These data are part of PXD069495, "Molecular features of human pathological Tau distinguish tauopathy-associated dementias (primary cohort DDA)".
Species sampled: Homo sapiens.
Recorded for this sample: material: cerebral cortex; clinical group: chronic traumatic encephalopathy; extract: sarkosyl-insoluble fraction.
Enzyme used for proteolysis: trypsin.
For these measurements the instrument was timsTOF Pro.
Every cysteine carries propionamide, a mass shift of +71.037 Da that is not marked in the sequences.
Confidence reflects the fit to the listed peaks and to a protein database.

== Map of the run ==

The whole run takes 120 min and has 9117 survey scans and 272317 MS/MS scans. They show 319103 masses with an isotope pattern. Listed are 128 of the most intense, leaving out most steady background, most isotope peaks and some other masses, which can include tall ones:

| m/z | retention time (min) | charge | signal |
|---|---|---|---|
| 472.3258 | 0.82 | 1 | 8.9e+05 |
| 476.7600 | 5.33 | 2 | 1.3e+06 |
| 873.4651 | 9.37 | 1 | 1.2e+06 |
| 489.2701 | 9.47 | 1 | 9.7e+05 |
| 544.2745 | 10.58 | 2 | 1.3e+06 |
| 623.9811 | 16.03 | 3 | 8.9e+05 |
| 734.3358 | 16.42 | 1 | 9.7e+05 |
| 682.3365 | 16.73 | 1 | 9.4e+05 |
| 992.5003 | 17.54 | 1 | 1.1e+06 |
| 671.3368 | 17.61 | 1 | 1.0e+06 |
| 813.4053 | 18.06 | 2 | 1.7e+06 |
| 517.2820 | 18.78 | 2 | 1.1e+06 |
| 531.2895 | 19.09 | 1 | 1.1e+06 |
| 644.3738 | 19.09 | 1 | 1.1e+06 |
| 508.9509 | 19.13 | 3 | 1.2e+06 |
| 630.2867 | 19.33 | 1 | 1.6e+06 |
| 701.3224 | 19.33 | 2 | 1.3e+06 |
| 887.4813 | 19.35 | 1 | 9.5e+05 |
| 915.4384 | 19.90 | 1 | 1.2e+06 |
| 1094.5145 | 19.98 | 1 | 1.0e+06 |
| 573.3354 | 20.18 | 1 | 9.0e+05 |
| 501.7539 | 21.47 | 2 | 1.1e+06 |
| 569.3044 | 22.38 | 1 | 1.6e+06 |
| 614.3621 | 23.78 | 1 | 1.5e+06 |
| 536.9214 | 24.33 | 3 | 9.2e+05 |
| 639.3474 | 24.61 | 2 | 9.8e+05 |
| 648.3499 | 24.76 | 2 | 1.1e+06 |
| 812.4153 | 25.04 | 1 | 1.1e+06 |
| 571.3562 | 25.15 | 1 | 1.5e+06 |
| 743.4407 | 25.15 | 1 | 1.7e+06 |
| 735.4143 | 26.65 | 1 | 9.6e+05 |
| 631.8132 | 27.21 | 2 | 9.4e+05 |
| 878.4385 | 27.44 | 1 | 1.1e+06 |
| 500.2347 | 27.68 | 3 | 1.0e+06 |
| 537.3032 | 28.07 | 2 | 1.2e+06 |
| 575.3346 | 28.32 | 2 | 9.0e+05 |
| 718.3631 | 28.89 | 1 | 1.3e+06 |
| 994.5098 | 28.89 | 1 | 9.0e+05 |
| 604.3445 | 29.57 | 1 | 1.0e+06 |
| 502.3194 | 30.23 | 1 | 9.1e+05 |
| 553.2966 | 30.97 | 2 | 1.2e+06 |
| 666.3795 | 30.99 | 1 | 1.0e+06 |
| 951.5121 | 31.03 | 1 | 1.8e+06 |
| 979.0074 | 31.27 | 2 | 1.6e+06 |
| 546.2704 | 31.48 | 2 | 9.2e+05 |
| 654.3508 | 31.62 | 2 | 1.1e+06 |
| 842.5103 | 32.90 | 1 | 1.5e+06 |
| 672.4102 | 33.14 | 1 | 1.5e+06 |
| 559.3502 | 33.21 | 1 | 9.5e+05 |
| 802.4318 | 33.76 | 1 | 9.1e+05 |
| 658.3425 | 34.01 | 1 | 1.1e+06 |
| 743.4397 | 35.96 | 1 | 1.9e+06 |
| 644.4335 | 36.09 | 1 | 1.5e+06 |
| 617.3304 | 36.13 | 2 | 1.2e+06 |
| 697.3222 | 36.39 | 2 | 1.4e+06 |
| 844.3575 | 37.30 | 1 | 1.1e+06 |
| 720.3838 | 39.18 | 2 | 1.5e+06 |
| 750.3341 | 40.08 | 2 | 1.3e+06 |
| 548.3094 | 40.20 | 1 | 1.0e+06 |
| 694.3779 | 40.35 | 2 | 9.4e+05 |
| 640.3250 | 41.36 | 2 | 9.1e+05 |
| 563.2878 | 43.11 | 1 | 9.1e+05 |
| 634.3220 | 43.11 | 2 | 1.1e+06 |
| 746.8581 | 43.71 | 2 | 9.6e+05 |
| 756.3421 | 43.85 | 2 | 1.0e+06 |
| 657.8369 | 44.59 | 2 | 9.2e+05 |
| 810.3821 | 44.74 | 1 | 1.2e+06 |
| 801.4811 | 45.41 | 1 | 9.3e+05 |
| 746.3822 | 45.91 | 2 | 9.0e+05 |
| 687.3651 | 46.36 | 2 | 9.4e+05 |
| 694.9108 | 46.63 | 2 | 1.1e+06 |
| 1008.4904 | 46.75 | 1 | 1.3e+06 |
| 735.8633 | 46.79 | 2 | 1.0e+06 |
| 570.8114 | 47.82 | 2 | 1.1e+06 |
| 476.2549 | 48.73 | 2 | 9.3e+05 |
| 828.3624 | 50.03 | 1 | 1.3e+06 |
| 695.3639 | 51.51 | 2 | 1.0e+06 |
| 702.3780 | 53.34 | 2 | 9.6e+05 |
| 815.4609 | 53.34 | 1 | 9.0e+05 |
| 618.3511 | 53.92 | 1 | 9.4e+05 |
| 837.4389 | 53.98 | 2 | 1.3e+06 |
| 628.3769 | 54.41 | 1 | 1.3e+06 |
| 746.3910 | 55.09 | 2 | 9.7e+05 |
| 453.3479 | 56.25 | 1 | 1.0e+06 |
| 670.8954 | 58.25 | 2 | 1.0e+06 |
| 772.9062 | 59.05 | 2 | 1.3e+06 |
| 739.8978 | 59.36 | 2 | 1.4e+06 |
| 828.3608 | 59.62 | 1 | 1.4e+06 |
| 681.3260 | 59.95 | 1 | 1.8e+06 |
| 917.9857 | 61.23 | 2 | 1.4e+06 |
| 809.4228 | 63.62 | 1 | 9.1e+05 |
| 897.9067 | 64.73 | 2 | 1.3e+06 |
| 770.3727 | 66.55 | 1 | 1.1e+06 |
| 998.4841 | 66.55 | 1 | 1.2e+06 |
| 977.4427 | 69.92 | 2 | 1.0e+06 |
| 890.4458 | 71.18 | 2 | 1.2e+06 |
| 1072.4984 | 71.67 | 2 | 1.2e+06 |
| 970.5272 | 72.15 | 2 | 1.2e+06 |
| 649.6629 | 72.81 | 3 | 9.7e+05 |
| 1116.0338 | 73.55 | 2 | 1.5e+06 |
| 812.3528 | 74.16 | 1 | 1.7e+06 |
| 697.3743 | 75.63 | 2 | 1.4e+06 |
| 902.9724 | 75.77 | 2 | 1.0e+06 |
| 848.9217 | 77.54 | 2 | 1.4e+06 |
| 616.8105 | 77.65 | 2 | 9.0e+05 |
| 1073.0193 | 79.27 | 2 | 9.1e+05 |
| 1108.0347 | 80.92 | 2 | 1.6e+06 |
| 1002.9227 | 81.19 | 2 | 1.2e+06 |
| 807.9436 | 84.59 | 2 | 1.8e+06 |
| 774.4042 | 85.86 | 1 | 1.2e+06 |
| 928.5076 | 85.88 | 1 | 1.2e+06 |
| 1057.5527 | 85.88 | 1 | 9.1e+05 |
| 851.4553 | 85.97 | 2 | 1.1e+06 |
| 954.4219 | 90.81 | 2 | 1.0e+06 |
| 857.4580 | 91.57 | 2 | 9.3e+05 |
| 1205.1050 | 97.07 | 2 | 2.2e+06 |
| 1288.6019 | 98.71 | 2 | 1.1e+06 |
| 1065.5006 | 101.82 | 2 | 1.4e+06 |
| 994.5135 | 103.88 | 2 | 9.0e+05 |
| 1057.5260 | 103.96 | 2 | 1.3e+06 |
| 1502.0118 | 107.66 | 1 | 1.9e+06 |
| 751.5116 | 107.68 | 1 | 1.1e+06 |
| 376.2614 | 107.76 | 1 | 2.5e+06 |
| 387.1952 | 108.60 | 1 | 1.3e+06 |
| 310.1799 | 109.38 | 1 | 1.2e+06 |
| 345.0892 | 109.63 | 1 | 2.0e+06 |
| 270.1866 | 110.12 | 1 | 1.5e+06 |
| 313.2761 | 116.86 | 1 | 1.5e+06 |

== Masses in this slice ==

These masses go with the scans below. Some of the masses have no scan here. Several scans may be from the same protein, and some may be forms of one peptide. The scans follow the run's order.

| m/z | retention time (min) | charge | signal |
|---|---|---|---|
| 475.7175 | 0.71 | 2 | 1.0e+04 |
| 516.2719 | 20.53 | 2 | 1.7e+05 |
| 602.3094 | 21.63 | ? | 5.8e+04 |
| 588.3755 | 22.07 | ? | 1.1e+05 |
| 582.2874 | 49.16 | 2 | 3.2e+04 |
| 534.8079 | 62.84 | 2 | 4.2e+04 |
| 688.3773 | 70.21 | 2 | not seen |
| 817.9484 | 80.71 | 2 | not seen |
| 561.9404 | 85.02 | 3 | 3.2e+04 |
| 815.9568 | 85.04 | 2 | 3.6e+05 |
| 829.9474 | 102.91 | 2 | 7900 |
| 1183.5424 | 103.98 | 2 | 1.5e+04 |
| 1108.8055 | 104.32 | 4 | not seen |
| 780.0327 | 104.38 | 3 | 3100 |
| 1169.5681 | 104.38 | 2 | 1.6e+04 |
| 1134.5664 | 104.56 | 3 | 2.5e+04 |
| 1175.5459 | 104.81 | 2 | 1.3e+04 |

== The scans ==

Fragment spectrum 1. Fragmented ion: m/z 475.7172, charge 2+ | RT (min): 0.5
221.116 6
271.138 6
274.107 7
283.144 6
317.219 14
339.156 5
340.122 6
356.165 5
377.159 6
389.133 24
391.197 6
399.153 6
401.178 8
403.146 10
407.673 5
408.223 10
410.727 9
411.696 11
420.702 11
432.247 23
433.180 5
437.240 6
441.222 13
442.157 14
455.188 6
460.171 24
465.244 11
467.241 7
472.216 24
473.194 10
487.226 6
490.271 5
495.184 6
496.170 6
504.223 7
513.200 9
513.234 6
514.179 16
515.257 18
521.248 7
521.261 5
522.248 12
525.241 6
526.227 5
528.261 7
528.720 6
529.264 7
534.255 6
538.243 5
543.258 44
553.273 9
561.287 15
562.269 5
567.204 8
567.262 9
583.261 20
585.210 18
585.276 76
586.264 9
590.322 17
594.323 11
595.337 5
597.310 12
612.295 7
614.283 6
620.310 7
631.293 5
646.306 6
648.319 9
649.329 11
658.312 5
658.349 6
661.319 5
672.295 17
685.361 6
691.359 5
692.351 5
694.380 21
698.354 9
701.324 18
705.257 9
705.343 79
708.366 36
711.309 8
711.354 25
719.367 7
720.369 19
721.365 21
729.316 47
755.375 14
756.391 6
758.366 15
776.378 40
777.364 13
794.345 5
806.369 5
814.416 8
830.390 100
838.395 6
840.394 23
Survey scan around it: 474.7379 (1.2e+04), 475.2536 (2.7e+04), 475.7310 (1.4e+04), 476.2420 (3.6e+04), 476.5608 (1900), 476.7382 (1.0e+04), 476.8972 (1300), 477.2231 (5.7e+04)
Leading candidate: CAGSEDAVK
Probability correct: 0.99
Fragment assignments:
- 317.219: y3
- 432.247: y4
- 561.287: y5
- 631.293: y6-NH3
- 648.319: y6
- 705.257: b7
- 705.343: y7
- 758.366: y8-H2O
- 776.378: y8

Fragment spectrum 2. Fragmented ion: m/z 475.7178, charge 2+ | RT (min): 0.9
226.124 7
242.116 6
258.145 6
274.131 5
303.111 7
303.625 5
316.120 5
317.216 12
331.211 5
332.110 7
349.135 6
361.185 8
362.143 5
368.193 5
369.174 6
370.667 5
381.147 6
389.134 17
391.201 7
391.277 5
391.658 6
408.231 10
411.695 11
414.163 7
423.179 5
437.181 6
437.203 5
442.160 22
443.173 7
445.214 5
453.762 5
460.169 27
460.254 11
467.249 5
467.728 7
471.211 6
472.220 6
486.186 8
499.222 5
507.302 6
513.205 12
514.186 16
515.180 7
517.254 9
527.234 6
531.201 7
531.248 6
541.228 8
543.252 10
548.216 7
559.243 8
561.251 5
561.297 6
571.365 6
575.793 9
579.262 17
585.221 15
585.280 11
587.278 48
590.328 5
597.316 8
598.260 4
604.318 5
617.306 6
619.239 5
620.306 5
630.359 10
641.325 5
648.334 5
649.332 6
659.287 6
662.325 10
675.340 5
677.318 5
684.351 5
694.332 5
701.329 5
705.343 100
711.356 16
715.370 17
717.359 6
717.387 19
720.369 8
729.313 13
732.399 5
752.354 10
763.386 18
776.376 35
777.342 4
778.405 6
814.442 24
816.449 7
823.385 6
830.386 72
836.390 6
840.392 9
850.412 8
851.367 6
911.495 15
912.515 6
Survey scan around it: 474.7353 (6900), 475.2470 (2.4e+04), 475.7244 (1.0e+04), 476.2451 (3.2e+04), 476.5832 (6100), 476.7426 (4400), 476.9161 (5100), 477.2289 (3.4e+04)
Same precursor as scan 1 and at about the same time. The peaks in common include scan 1's y3, y5, y7 and y8.
Leading candidate: CAGSEDAVK
Probability correct: 0.98
Fragment assignments:
- 303.111: b3
- 317.216: y3
- 561.297: y5
- 705.343: y7
- 776.376: y8

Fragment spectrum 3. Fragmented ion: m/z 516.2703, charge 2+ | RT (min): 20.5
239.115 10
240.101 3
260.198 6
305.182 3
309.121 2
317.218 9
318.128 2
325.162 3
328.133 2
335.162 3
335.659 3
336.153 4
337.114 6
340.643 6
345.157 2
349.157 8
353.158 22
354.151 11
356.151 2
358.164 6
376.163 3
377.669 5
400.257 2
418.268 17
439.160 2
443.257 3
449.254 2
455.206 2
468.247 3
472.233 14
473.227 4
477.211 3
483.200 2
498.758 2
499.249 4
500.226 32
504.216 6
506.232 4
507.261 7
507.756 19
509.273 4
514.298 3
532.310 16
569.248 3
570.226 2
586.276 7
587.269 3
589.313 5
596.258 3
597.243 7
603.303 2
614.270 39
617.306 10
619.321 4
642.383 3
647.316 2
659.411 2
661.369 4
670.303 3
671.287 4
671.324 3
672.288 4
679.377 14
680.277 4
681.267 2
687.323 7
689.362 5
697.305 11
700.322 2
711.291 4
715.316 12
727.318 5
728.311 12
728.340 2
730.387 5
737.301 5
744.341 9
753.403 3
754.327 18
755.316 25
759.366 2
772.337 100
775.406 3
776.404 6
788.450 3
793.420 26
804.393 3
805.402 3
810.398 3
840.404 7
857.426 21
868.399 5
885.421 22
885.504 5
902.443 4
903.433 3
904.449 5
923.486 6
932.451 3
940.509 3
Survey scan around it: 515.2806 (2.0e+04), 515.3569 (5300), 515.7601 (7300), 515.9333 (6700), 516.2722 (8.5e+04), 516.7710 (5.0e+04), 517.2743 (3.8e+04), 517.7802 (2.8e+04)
Leading candidate: not identified

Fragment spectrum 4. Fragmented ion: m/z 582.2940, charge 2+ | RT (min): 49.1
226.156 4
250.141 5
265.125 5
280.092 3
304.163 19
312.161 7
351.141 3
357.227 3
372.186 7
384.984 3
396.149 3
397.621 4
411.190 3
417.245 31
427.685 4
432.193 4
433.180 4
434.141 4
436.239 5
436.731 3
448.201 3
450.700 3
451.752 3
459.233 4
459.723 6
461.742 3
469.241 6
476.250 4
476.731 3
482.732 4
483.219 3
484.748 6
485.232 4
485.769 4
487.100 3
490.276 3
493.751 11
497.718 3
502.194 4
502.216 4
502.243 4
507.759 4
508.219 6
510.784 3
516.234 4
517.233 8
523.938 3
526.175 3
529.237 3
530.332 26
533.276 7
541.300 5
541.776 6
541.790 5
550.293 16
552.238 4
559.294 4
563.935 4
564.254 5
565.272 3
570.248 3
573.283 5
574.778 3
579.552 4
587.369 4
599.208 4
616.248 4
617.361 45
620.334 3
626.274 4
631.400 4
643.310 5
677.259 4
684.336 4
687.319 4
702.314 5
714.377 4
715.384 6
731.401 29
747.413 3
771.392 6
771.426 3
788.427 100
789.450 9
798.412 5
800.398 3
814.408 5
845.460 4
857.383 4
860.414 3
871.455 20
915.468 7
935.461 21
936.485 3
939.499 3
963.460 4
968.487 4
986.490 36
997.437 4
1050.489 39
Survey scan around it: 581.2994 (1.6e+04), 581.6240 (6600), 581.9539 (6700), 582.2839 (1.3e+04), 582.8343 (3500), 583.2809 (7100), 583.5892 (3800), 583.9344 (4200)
Leading candidate: IDM[Oxidation]GNSLIER
Probability correct: 0.99
Fragment assignments:
- 304.163: y2
- 372.186: internal GNSL
- 417.245: y3
- 433.180: b4
- 459.233: y8-H2O++
- 459.723: y8-NH3++
- 483.219: b5-CH4SO
- 517.233: y9-NH3++
- 530.332: y4
- 550.293: prec-CH4SO++
- 570.248: b6-CH4SO
- 573.283: prec-H2O++
- 616.248: b6-H2O
- 617.361: y5
- 714.377: y6-NH3
- 731.401: y6
- 771.392: y7-NH3
- 788.427: y7
- 860.414: b8
- 935.461: y8
- 986.490: y9-CH4SO
- 1050.489: y9

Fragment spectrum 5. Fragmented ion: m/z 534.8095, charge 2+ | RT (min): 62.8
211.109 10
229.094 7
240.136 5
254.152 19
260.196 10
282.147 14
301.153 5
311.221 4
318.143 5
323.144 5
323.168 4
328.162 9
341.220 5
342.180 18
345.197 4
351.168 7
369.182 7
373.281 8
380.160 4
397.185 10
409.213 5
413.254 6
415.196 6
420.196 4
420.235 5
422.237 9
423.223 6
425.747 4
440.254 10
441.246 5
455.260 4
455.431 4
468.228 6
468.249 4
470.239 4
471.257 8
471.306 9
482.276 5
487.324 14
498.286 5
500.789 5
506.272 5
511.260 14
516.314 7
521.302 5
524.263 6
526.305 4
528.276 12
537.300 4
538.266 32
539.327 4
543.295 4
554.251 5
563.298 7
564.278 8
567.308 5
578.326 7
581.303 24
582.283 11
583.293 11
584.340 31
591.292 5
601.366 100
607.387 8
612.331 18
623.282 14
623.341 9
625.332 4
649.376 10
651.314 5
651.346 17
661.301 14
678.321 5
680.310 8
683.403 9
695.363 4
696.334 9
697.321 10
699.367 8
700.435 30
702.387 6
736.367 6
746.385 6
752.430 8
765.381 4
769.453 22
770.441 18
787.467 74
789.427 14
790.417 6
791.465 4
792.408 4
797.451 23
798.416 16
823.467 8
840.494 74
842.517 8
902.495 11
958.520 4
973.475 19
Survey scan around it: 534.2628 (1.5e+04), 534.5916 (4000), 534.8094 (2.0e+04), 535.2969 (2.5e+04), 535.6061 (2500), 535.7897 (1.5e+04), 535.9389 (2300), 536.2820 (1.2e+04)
Leading candidate: D[Dehydrated]LASVNNLLK
Probability correct: 0.50
Runners-up: DLAS[Dehydrated]VNNLLK (prob. 0.25)
The fragments leave the site open.
Fragment assignments for the first candidate:
- 211.109: b2
- 229.094: internal NN
- 254.152: a3
- 260.196: y2
- 282.147: b3
- 301.153: internal SVN
- 328.162: internal VNN
- 341.220: internal NLL
- 342.180: internal NNL
- 351.168: b4-H2O
- 369.182: b4
- 373.281: y3
- 415.196: internal SVNN
- 440.254: a5
- 441.246: internal VNNL
- 455.260: internal NNLL
- 468.249: b5
- 487.324: y4
- 564.278: b6-H2O
- 582.283: b6
- 584.340: y5-NH3
- 601.366: y5
- 678.321: b7-H2O
- 683.403: y6-NH3
- 696.334: b7
- 700.435: y6
- 769.453: y7-H2O
- 770.441: y7-NH3
- 787.467: y7
- 840.494: y8-H2O

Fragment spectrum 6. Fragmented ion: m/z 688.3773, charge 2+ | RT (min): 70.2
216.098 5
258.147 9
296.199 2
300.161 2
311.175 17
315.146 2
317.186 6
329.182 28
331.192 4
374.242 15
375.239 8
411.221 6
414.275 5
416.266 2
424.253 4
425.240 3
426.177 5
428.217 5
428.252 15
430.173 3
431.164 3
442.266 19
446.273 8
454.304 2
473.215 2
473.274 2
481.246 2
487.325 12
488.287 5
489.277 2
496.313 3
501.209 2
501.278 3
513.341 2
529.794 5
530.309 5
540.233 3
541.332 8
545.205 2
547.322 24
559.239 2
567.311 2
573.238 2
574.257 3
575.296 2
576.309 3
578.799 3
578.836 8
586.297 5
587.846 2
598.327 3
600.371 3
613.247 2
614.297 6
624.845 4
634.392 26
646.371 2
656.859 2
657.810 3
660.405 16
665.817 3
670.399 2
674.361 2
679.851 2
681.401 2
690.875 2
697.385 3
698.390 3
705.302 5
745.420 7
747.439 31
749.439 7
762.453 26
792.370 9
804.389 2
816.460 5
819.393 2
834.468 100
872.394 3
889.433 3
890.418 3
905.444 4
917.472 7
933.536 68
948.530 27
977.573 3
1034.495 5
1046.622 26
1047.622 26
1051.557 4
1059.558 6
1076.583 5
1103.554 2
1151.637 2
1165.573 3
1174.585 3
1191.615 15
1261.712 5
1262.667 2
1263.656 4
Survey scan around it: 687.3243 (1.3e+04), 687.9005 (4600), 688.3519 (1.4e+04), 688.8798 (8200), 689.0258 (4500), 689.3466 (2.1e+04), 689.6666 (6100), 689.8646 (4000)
Leading candidate: LADQWQFLVQK
Probability correct: 0.99
Fragment assignments:
- 258.147: y2-NH3
- 300.161: b3
- 374.242: y3
- 428.217: b4
- 430.173: internal DQW
- 487.325: y4
- 488.287: internal QFLV
- 501.209: internal ADQW
- 575.296: internal WQFL
- 586.297: a5
- 614.297: b5
- 634.392: y5
- 679.851: prec-NH3++
- 745.420: y6-NH3
- 762.453: y6
- 872.394: b7-NH3
- 889.433: b7
- 948.530: y7
- 1059.558: y8-NH3
- 1076.583: y8
- 1174.585: y9-NH3
- 1191.615: y9
- 1262.667: y10

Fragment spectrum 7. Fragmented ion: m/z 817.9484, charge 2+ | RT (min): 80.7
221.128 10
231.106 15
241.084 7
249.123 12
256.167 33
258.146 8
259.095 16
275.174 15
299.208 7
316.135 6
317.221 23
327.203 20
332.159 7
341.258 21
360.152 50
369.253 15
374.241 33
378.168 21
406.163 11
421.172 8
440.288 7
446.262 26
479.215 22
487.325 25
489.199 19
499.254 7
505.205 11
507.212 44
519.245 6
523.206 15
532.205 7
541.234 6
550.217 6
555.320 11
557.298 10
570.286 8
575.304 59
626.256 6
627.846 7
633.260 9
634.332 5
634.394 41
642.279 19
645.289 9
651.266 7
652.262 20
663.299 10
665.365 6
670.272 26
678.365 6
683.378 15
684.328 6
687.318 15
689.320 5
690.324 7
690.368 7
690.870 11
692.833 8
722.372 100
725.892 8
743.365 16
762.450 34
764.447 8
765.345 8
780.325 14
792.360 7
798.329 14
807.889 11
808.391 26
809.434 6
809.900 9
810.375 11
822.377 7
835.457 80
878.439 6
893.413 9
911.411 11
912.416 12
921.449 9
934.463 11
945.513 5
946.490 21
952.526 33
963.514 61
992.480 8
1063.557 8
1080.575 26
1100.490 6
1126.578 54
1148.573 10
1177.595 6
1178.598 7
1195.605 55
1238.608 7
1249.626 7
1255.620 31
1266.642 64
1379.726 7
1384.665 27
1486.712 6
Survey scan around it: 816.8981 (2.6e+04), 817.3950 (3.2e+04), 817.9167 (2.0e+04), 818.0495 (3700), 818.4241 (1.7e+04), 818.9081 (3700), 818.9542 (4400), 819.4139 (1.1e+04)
Compared with scan 6, the neutral mass is about 259.14 Da heavier. Shared peaks include that scan's y3, y4, y5 and y6. Shifted by that mass: scan 6's b7 to 1148.573 (b10 here).
Leading candidate: LAALADQW[Trp->Kynurenin]QFLVQK
Probability correct: 0.90
Fragment assignments:
- 256.167: b3
- 258.146: y2-NH3
- 275.174: y2
- 327.203: internal AALA
- 341.258: a4
- 369.253: b4
- 374.241: y3
- 440.288: b5
- 487.325: y4
- 505.205: internal ADQW[Trp->Kynurenin]
- 555.320: b6
- 634.394: y5
- 665.365: b7-H2O
- 683.378: b7
- 690.368: y11++
- 690.870: y11++ iso1
- 725.892: y12++
- 762.450: y6
- 809.434: prec-NH3++
- 952.526: y7
- 1063.557: y8-NH3
- 1080.575: y8
- 1148.573: b10
- 1177.595: y9-H2O
- 1178.598: y9-NH3
- 1195.605: y9
- 1249.626: y10-NH3
- 1266.642: y10
- 1379.726: y11

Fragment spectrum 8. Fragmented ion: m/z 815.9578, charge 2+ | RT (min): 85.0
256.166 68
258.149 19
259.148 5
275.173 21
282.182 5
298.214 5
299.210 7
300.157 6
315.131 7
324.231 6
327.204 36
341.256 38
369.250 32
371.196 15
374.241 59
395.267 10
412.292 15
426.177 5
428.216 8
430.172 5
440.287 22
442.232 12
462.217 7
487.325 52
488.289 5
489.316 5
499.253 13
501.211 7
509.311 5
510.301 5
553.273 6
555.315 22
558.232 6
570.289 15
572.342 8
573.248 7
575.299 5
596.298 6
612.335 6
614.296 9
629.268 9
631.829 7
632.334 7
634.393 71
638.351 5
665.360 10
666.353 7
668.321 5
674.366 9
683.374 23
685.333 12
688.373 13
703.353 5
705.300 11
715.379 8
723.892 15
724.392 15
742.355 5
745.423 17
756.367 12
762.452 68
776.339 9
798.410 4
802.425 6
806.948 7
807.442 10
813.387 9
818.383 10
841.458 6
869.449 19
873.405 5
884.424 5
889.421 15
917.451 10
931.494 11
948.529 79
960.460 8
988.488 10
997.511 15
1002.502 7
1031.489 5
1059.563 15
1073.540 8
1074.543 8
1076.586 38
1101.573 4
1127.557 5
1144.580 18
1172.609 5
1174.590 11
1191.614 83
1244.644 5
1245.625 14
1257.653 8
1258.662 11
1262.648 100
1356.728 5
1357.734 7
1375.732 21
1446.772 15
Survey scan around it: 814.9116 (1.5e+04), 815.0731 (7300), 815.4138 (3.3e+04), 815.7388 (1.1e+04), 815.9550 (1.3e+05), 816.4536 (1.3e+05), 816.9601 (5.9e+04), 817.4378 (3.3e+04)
Against scan 7, this peptide measures about 3.98 Da lighter. Shared peaks include scan 7's b5, b6, b7, y2, y3, y4, y5 and y6. Moved by the same mass: scan 7's b10 to 1144.580, y7 to 948.529, y8 to 1076.586, y9 to 1191.614, y10 to 1262.648.
Leading candidate: LAALADQWQFLVQK
Probability correct: 0.99
Fragment assignments:
- 256.166: b3
- 258.149: y2-NH3
- 275.173: y2
- 300.157: internal LAD
- 315.131: internal ADQ
- 327.204: internal AALA
- 341.256: a4
- 369.250: b4
- 371.196: internal ALAD
- 374.241: y3
- 412.292: a5
- 428.216: internal LADQ
- 430.172: internal DQW
- 440.287: b5
- 462.217: internal WQF
- 487.325: y4
- 488.289: internal QFLV
- 501.211: internal ADQW
- 555.315: b6
- 558.232: internal DQWQ
- 575.299: internal WQFL
- 631.829: y10++
- 632.334: y10++ iso1
- 634.393: y5
- 665.360: b7-H2O
- 666.353: b7-NH3
- 683.374: b7
- 688.373: y11++
- 715.379: y12-NH3++
- 723.892: y12++
- 724.392: y12++ iso1
- 745.423: y6-NH3
- 762.452: y6
- 806.948: prec-H2O++
- 807.442: prec-NH3++
- 841.458: a8
- 869.449: b8
- 931.494: y7-NH3
- 948.529: y7
- 997.511: b9
- 1059.563: y8-NH3
- 1076.586: y8
- 1127.557: b10-NH3
- 1144.580: b10
- 1174.590: y9-NH3
- 1191.614: y9
- 1244.644: y10-H2O
- 1245.625: y10-NH3
- 1257.653: b11
- 1258.662: b11 iso1
- 1262.648: y10
- 1356.728: b12
- 1357.734: y11-H2O
- 1375.732: y11
- 1446.772: y12

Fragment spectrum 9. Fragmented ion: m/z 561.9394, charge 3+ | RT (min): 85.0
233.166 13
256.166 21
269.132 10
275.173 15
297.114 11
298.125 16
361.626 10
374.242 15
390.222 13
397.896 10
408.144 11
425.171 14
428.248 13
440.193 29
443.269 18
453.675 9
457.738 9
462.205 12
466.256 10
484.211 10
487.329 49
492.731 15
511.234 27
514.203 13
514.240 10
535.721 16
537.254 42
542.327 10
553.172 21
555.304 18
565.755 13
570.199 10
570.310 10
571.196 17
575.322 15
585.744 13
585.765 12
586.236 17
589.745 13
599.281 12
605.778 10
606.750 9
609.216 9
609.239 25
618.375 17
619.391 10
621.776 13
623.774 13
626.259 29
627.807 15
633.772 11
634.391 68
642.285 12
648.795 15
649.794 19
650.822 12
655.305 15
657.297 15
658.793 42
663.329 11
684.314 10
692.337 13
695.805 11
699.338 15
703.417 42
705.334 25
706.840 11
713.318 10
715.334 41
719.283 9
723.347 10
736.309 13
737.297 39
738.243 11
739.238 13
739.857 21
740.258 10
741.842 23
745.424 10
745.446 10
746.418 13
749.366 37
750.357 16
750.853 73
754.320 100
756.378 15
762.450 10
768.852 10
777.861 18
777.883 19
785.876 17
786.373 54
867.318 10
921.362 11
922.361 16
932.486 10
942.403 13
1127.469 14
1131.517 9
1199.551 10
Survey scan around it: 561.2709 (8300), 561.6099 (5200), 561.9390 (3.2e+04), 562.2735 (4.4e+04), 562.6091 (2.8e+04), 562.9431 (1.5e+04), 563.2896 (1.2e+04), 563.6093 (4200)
Leading candidate: LAALADQWQFLVQK with an iron(III) ion in place of three protons (+52.911 Da); the site is not settled
Probability correct: 0.40
Fragment assignments:
- 256.166: b3
- 275.173: y2
- 374.242: y3
- 466.256: y7-NH3++
- 487.329: y4
- 634.391: y5
- 741.842: y12-NH3++
- 745.424: y6-NH3
- 750.357: y12++
- 762.450: y6
- 785.876: y13++
- 922.361: b8

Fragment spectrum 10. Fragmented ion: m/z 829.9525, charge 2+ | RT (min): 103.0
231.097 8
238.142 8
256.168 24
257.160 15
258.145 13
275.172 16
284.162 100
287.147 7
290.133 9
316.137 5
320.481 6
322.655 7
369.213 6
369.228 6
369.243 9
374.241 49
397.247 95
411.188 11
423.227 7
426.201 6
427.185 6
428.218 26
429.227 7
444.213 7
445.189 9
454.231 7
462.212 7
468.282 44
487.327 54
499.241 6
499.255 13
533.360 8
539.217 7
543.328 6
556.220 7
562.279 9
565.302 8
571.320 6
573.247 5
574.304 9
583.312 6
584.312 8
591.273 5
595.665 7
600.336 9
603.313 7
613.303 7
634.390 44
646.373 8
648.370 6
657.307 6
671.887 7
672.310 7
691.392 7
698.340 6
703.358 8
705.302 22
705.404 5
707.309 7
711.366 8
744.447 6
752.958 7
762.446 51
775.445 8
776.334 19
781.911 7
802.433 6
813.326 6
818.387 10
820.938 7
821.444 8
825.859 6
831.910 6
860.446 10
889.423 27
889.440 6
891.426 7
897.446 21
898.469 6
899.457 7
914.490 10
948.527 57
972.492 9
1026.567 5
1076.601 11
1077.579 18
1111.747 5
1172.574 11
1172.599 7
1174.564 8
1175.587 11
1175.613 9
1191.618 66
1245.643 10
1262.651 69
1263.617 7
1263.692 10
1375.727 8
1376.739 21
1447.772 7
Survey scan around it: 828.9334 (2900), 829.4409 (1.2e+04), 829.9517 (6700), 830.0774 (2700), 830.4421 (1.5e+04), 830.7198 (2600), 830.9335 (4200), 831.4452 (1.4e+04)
Compared with scan 8, this peptide measures about 27.99 Da heavier. Shared peaks include that scan's y4, y5, y6, y7, y8, y9, y10 and y11. Shifted by that mass: scan 8's b3 to 284.162, b4 to 397.247, b5 to 468.282, b6 to 583.312, b7 to 711.366.
Leading candidate: [Formyl]-LAALADQWQFLVQK
Probability correct: 0.90
Fragment assignments:
- 256.168: a3
- 257.160: y2-H2O
- 258.145: y2-NH3
- 275.172: y2
- 284.162: b3
- 374.241: y3
- 397.247: b4
- 462.212: internal WQF
- 468.282: b5
- 487.327: y4
- 565.302: b6-H2O
- 583.312: b6
- 634.390: y5
- 711.366: b7
- 762.446: y6
- 820.938: prec-H2O++
- 821.444: prec-NH3++
- 897.446: b8
- 948.527: y7
- 1076.601: y8
- 1172.574: b10
- 1191.618: y9
- 1245.643: y10-NH3
- 1262.651: y10
- 1375.727: y11

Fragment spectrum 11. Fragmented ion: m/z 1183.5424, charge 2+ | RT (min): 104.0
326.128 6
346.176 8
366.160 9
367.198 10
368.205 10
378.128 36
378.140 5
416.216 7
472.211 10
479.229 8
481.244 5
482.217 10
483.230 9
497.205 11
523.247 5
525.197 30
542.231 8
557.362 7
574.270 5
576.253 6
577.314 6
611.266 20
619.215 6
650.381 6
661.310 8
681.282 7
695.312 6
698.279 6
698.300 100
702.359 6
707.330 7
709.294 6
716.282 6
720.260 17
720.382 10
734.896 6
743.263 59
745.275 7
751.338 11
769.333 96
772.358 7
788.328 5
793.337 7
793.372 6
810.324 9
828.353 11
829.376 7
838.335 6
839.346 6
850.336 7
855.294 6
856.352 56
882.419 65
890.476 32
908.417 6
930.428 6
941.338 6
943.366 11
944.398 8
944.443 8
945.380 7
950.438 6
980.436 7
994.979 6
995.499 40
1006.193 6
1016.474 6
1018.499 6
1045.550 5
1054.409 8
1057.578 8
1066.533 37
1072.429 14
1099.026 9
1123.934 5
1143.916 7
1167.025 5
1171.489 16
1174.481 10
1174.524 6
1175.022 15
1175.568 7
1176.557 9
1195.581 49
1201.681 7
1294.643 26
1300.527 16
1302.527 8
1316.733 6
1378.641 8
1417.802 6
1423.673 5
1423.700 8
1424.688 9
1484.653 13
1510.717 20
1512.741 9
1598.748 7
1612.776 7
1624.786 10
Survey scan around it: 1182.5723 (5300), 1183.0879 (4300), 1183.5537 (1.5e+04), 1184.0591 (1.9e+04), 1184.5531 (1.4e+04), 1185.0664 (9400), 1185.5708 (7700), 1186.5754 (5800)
Leading candidate: DFDFW[Dioxidation]LSEVEALLASEDYGK
Probability correct: 0.90
Fragment assignments:
- 367.198: y3
- 378.128: b3
- 479.229: internal FW[Dioxidation]L
- 482.217: y4
- 497.205: a4
- 525.197: b4
- 611.266: y5
- 681.282: y6-NH3
- 698.300: y6
- 743.263: b5
- 751.338: y7-H2O
- 769.333: y7
- 828.353: a6
- 838.335: b6-H2O
- 839.346: b6-H2O iso1
- 856.352: b6
- 882.419: y8
- 943.366: b7
- 994.979: y17++
- 995.499: y9
- 1054.409: b8-H2O
- 1066.533: y10
- 1072.429: b8
- 1171.489: b9
- 1174.524: prec-H2O++
- 1175.022: prec-NH3++
- 1195.581: y11
- 1294.643: y12
- 1300.527: b10
- 1423.700: y13
- 1484.653: b12
- 1510.717: y14

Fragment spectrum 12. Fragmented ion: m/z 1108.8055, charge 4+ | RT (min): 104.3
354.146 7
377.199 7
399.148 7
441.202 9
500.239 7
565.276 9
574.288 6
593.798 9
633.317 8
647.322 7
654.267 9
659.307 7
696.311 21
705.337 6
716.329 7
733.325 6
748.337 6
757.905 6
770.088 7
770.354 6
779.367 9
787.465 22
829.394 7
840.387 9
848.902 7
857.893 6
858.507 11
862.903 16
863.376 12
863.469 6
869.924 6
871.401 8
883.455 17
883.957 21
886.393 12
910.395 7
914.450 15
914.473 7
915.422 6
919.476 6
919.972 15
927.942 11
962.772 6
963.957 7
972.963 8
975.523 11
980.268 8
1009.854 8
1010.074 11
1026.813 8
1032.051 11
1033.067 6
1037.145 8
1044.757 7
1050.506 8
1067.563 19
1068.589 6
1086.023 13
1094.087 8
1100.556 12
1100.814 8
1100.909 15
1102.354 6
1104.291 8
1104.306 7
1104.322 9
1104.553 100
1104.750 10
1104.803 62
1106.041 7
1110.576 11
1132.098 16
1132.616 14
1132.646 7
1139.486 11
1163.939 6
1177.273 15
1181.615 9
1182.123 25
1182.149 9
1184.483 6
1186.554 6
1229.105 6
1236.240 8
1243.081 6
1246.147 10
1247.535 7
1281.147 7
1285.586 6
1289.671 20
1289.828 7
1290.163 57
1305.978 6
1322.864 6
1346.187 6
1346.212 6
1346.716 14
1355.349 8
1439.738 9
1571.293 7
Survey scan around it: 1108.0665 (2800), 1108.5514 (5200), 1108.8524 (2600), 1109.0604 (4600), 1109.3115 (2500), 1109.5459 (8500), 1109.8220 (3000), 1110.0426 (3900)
Leading candidate: QQNFNTGIKDFDFWLSEVEALLASEDYGKDLASVNNLLK
Probability correct: 0.90
Fragment assignments:
- 354.146: b3-NH3
- 565.276: b10-NH3++
- 647.322: b11++
- 696.311: b12-NH3++
- 705.337: a6
- 733.325: b6
- 787.465: y7
- 858.507: y8
- 862.903: b14-NH3++
- 871.401: b14++
- 883.455: y16++
- 883.957: y16++ iso1
- 886.393: b8-NH3
- 927.942: b15++
- 975.523: y18++
- 1032.051: y19++
- 1067.563: y20++
- 1068.589: y10-H2O
- 1104.306: prec-H2O++++
- 1104.553: prec-NH3++++
- 1104.803: prec-NH3++++ iso1
- 1132.098: y21++
- 1177.273: y31+++
- 1181.615: y22++
- 1182.123: y22++ iso1
- 1246.147: y23++
- 1281.147: y24-NH3++
- 1289.671: y24++
- 1290.163: y24++ iso1
- 1346.212: y25++
- 1346.716: y25++ iso1

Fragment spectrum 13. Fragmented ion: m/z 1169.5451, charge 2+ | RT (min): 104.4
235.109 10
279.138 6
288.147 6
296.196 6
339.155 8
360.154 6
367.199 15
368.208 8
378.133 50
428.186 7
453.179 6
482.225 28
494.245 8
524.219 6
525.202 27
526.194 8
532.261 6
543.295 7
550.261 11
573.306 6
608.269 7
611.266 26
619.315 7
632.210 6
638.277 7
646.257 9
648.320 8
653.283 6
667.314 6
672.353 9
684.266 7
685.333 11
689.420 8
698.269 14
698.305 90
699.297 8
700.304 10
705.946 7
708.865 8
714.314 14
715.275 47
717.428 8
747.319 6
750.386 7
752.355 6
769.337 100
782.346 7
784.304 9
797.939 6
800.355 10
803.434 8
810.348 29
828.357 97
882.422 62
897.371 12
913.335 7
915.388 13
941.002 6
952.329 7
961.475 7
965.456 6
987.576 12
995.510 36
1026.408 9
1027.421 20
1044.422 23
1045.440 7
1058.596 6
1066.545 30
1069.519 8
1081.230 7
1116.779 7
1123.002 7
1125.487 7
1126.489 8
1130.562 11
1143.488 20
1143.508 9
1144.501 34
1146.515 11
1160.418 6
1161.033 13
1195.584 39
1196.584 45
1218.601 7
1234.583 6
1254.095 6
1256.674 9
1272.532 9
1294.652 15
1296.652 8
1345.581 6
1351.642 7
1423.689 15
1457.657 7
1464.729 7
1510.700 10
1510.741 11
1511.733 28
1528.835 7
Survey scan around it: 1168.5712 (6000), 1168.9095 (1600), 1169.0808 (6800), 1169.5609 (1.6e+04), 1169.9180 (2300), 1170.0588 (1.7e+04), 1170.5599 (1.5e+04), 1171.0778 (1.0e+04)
Compared with scan 11, the neutral mass is about 27.99 Da lighter. The peaks in common include that scan's y7, y8, y9, y10, y11, y12, y13 and y14. Shifted by that mass: scan 11's b5 to 715.275, b6 to 828.357, b7 to 915.388, b8 to 1044.422, b9 to 1143.508.
Leading candidate: DFDFW[Trp->Kynurenin]LSEVEALLASEDYGK
Probability correct: 0.90
Fragment assignments:
- 235.109: a2
- 367.199: y3
- 378.133: b3
- 453.179: internal DFW[Trp->Kynurenin]
- 482.225: y4
- 525.202: b4
- 611.266: y5
- 698.305: y6
- 715.275: b5
- 769.337: y7
- 810.348: b6-H2O
- 828.357: b6
- 882.422: y8
- 897.371: b7-H2O
- 915.388: b7
- 995.510: y9
- 1026.408: b8-H2O
- 1044.422: b8
- 1066.545: y10
- 1125.487: b9-H2O
- 1126.489: b9-H2O iso1
- 1143.508: b9
- 1161.033: prec-NH3++
- 1195.584: y11
- 1196.584: y11 iso1
- 1272.532: b10
- 1294.652: y12
- 1423.689: y13
- 1510.741: y14

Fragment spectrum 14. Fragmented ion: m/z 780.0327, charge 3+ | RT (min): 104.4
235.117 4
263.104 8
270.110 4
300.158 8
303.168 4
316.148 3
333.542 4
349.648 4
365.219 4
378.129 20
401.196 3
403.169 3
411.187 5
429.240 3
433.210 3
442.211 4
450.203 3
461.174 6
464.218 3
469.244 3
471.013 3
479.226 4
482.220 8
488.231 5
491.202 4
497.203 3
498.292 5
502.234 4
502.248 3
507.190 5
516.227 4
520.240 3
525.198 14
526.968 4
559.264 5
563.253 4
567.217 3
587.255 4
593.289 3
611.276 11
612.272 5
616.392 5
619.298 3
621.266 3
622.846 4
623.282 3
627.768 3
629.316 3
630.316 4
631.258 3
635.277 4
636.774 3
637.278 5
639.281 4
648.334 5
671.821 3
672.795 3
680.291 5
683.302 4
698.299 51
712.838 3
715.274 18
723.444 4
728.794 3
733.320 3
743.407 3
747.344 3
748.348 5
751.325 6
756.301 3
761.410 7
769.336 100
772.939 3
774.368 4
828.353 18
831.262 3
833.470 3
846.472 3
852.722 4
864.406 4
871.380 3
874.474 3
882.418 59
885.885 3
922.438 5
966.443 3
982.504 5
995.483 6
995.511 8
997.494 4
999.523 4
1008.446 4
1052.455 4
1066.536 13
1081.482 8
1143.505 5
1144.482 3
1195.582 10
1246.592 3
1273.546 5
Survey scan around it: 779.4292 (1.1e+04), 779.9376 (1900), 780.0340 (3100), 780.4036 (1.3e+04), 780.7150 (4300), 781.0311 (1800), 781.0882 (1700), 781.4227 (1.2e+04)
The same neutral mass as scan 13, at another charge and at about the same time. Shared peaks include that scan's y4, y5, y6, y7, y8, y9, y10 and y11.
Leading candidate: DFDFW[Trp->Kynurenin]LSEVEALLASEDYGK
Probability correct: 0.90
Fragment assignments:
- 263.104: b2
- 316.148: internal SEV
- 349.648: y6++
- 378.129: b3
- 464.218: y4-H2O
- 482.220: y4
- 497.203: a4
- 507.190: b4-H2O
- 520.240: internal W[Trp->Kynurenin]LSE
- 525.198: b4
- 611.276: y5
- 680.291: y6-H2O
- 698.299: y6
- 715.274: b5
- 747.344: y14-NH3++
- 751.325: y7-H2O
- 769.336: y7
- 774.368: prec-NH3+++
- 828.353: b6
- 864.406: y8-H2O
- 882.418: y8
- 995.511: y9
- 1066.536: y10
- 1143.505: b9
- 1195.582: y11

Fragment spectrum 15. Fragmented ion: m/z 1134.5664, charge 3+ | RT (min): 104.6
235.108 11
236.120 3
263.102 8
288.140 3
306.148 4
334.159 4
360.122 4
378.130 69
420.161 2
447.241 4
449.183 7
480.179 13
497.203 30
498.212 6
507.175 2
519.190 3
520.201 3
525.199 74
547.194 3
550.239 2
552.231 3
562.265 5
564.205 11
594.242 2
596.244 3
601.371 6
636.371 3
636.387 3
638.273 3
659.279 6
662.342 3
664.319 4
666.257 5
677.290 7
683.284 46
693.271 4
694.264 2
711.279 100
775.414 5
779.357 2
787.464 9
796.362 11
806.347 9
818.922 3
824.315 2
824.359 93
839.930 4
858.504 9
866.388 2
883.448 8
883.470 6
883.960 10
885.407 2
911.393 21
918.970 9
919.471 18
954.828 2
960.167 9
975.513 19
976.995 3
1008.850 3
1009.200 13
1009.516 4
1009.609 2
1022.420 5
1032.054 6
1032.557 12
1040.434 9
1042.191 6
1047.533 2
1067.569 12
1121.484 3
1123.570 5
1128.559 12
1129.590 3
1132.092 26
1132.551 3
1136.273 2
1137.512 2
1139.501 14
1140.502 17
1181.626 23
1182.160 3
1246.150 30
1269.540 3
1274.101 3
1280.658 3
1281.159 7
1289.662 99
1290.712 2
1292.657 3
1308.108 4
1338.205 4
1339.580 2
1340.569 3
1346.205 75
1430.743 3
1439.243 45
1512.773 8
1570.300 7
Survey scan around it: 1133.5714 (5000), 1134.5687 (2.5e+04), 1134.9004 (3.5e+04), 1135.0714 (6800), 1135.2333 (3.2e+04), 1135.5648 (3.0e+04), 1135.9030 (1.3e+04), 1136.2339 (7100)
Against scan 12, the neutral mass is about 1030.52 Da lighter. Recurring here: scan 12's y18++, y19++, y20++, y21++, y22++, y23++, y24++ and y25++.
Leading candidate: DFDFWLSEVEALLASEDYGKDLASVNNLLK
Probability correct: 0.99
Fragment assignments:
- 235.108: a2
- 263.102: b2
- 360.122: b3-H2O
- 378.130: b3
- 447.241: internal FWL
- 449.183: internal DFW
- 497.203: a4
- 525.199: b4
- 562.265: internal DFWL
- 601.371: y5
- 636.371: y12++
- 683.284: a5
- 693.271: b5-H2O
- 711.279: b5
- 775.414: y14++
- 787.464: y7
- 796.362: a6
- 806.347: b6-H2O
- 824.359: b6
- 839.930: y15++
- 858.504: y8
- 883.448: y16++
- 911.393: b7
- 918.970: y17++
- 919.471: y17++ iso1
- 975.513: y18++
- 1008.850: y27+++
- 1022.420: b8-H2O
- 1032.054: y19++
- 1032.557: y19++ iso1
- 1040.434: b8
- 1067.569: y20++
- 1121.484: b9-H2O
- 1123.570: y21-NH3++
- 1128.559: prec-H2O+++
- 1132.092: y21++
- 1139.501: b9
- 1140.502: b9 iso1
- 1181.626: y22++
- 1246.150: y23++
- 1280.658: y24-H2O++
- 1281.159: y24-NH3++
- 1289.662: y24++
- 1308.108: b23++
- 1339.580: b11
- 1346.205: y25++
- 1430.743: y26-NH3++
- 1439.243: y26++
- 1512.773: y27++
- 1570.300: y28++

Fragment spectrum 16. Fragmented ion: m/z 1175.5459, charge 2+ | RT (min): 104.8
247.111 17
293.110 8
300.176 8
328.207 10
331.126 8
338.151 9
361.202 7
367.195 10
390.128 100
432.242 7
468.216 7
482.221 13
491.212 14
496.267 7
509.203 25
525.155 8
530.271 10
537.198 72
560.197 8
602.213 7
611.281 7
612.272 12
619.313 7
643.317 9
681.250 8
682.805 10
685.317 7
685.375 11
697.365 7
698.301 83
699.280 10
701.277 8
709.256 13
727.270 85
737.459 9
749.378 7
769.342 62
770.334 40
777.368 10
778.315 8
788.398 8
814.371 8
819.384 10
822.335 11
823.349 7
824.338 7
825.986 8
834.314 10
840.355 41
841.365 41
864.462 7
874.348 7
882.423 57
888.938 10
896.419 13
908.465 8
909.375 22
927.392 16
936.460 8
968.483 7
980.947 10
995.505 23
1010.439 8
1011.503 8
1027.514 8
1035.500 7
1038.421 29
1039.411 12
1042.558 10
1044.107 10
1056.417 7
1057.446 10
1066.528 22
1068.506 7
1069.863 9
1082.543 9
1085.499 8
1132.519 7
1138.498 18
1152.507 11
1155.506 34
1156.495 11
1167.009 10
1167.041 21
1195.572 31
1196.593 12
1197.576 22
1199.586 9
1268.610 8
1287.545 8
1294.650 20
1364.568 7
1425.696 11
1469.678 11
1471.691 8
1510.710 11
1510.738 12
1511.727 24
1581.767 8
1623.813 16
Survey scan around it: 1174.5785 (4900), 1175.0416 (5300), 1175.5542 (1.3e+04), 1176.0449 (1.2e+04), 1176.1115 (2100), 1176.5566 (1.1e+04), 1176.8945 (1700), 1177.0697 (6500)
Compared with scan 14, the neutral mass is about 12.00 Da heavier. The peaks in common include scan 14's y4, y6, y7, y8, y9, y10 and y11. Shifted by that mass: scan 14's b5 to 727.270, b6 to 840.355, b9 to 1155.506.
Leading candidate: DFDFW[Oxidation]LSEVEALLASEDYGK
Probability correct: 0.70
Fragment assignments:
- 367.195: y3
- 482.221: y4
- 698.301: y6
- 699.280: a5
- 709.256: b5-H2O
- 727.270: b5
- 769.342: y7
- 822.335: b6-H2O
- 840.355: b6
- 841.365: b6 iso1
- 882.423: y8
- 909.375: b7-H2O
- 927.392: b7
- 995.505: y9
- 1035.500: y18-H2O++
- 1038.421: b8-H2O
- 1056.417: b8
- 1066.528: y10
- 1155.506: b9
- 1167.041: prec-NH3++
- 1195.572: y11
- 1294.650: y12
- 1510.738: y14
- 1581.767: b13
- 1623.813: y15

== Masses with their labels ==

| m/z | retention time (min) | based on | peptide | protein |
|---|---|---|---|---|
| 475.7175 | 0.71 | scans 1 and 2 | CAGSEDAVK | SPTAN1 |
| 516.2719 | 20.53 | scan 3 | unlabelled | - |
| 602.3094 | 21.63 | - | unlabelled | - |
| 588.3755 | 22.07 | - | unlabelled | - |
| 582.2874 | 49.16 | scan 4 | IDM[Oxidation]GNSLIER | SPTAN1 |
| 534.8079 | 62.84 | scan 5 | D[Dehydrated]LASVNNLLK (only a guess) | SPTAN1, if the peptide is right |
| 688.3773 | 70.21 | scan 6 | LADQWQFLVQK | SPTAN1 |
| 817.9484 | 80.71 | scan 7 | LAALADQW[Trp->Kynurenin]QFLVQK | SPTAN1 |
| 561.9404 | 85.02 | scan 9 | LAALADQWQFLVQK with an iron(III) ion in place of three protons (+52.911 Da) (unlocalised) (only a guess) | SPTAN1, if the peptide is right |
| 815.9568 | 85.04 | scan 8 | LAALADQWQFLVQK | SPTAN1 |
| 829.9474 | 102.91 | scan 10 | [Formyl]-LAALADQWQFLVQK | SPTAN1 |
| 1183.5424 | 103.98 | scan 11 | DFDFW[Dioxidation]LSEVEALLASEDYGK | SPTAN1 |
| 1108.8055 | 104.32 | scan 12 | QQNFNTGIKDFDFWLSEVEALLASEDYGKDLASVNNLLK | SPTAN1 |
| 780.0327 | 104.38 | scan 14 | DFDFW[Trp->Kynurenin]LSEVEALLASEDYGK | SPTAN1 |
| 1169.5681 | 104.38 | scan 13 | DFDFW[Trp->Kynurenin]LSEVEALLASEDYGK | SPTAN1 |
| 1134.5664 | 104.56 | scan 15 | DFDFWLSEVEALLASEDYGKDLASVNNLLK | SPTAN1 |
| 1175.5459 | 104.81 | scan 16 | DFDFW[Oxidation]LSEVEALLASEDYGK (uncertain) | SPTAN1, if the peptide is right |

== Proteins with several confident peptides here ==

- Scans 1, 2, 4, 6, 7, 8, 10, 11, 12, 13, 14 and 15: 7 peptides of Spectrin alpha chain, non-erythrocytic 1 (SPTAN1, Q13813). These scans cover residues 1610-1619, 1622-1630, 1633-1646 and 1660-1698 of its 2472 residues. Scans 5, 9 and 16 may belong here too.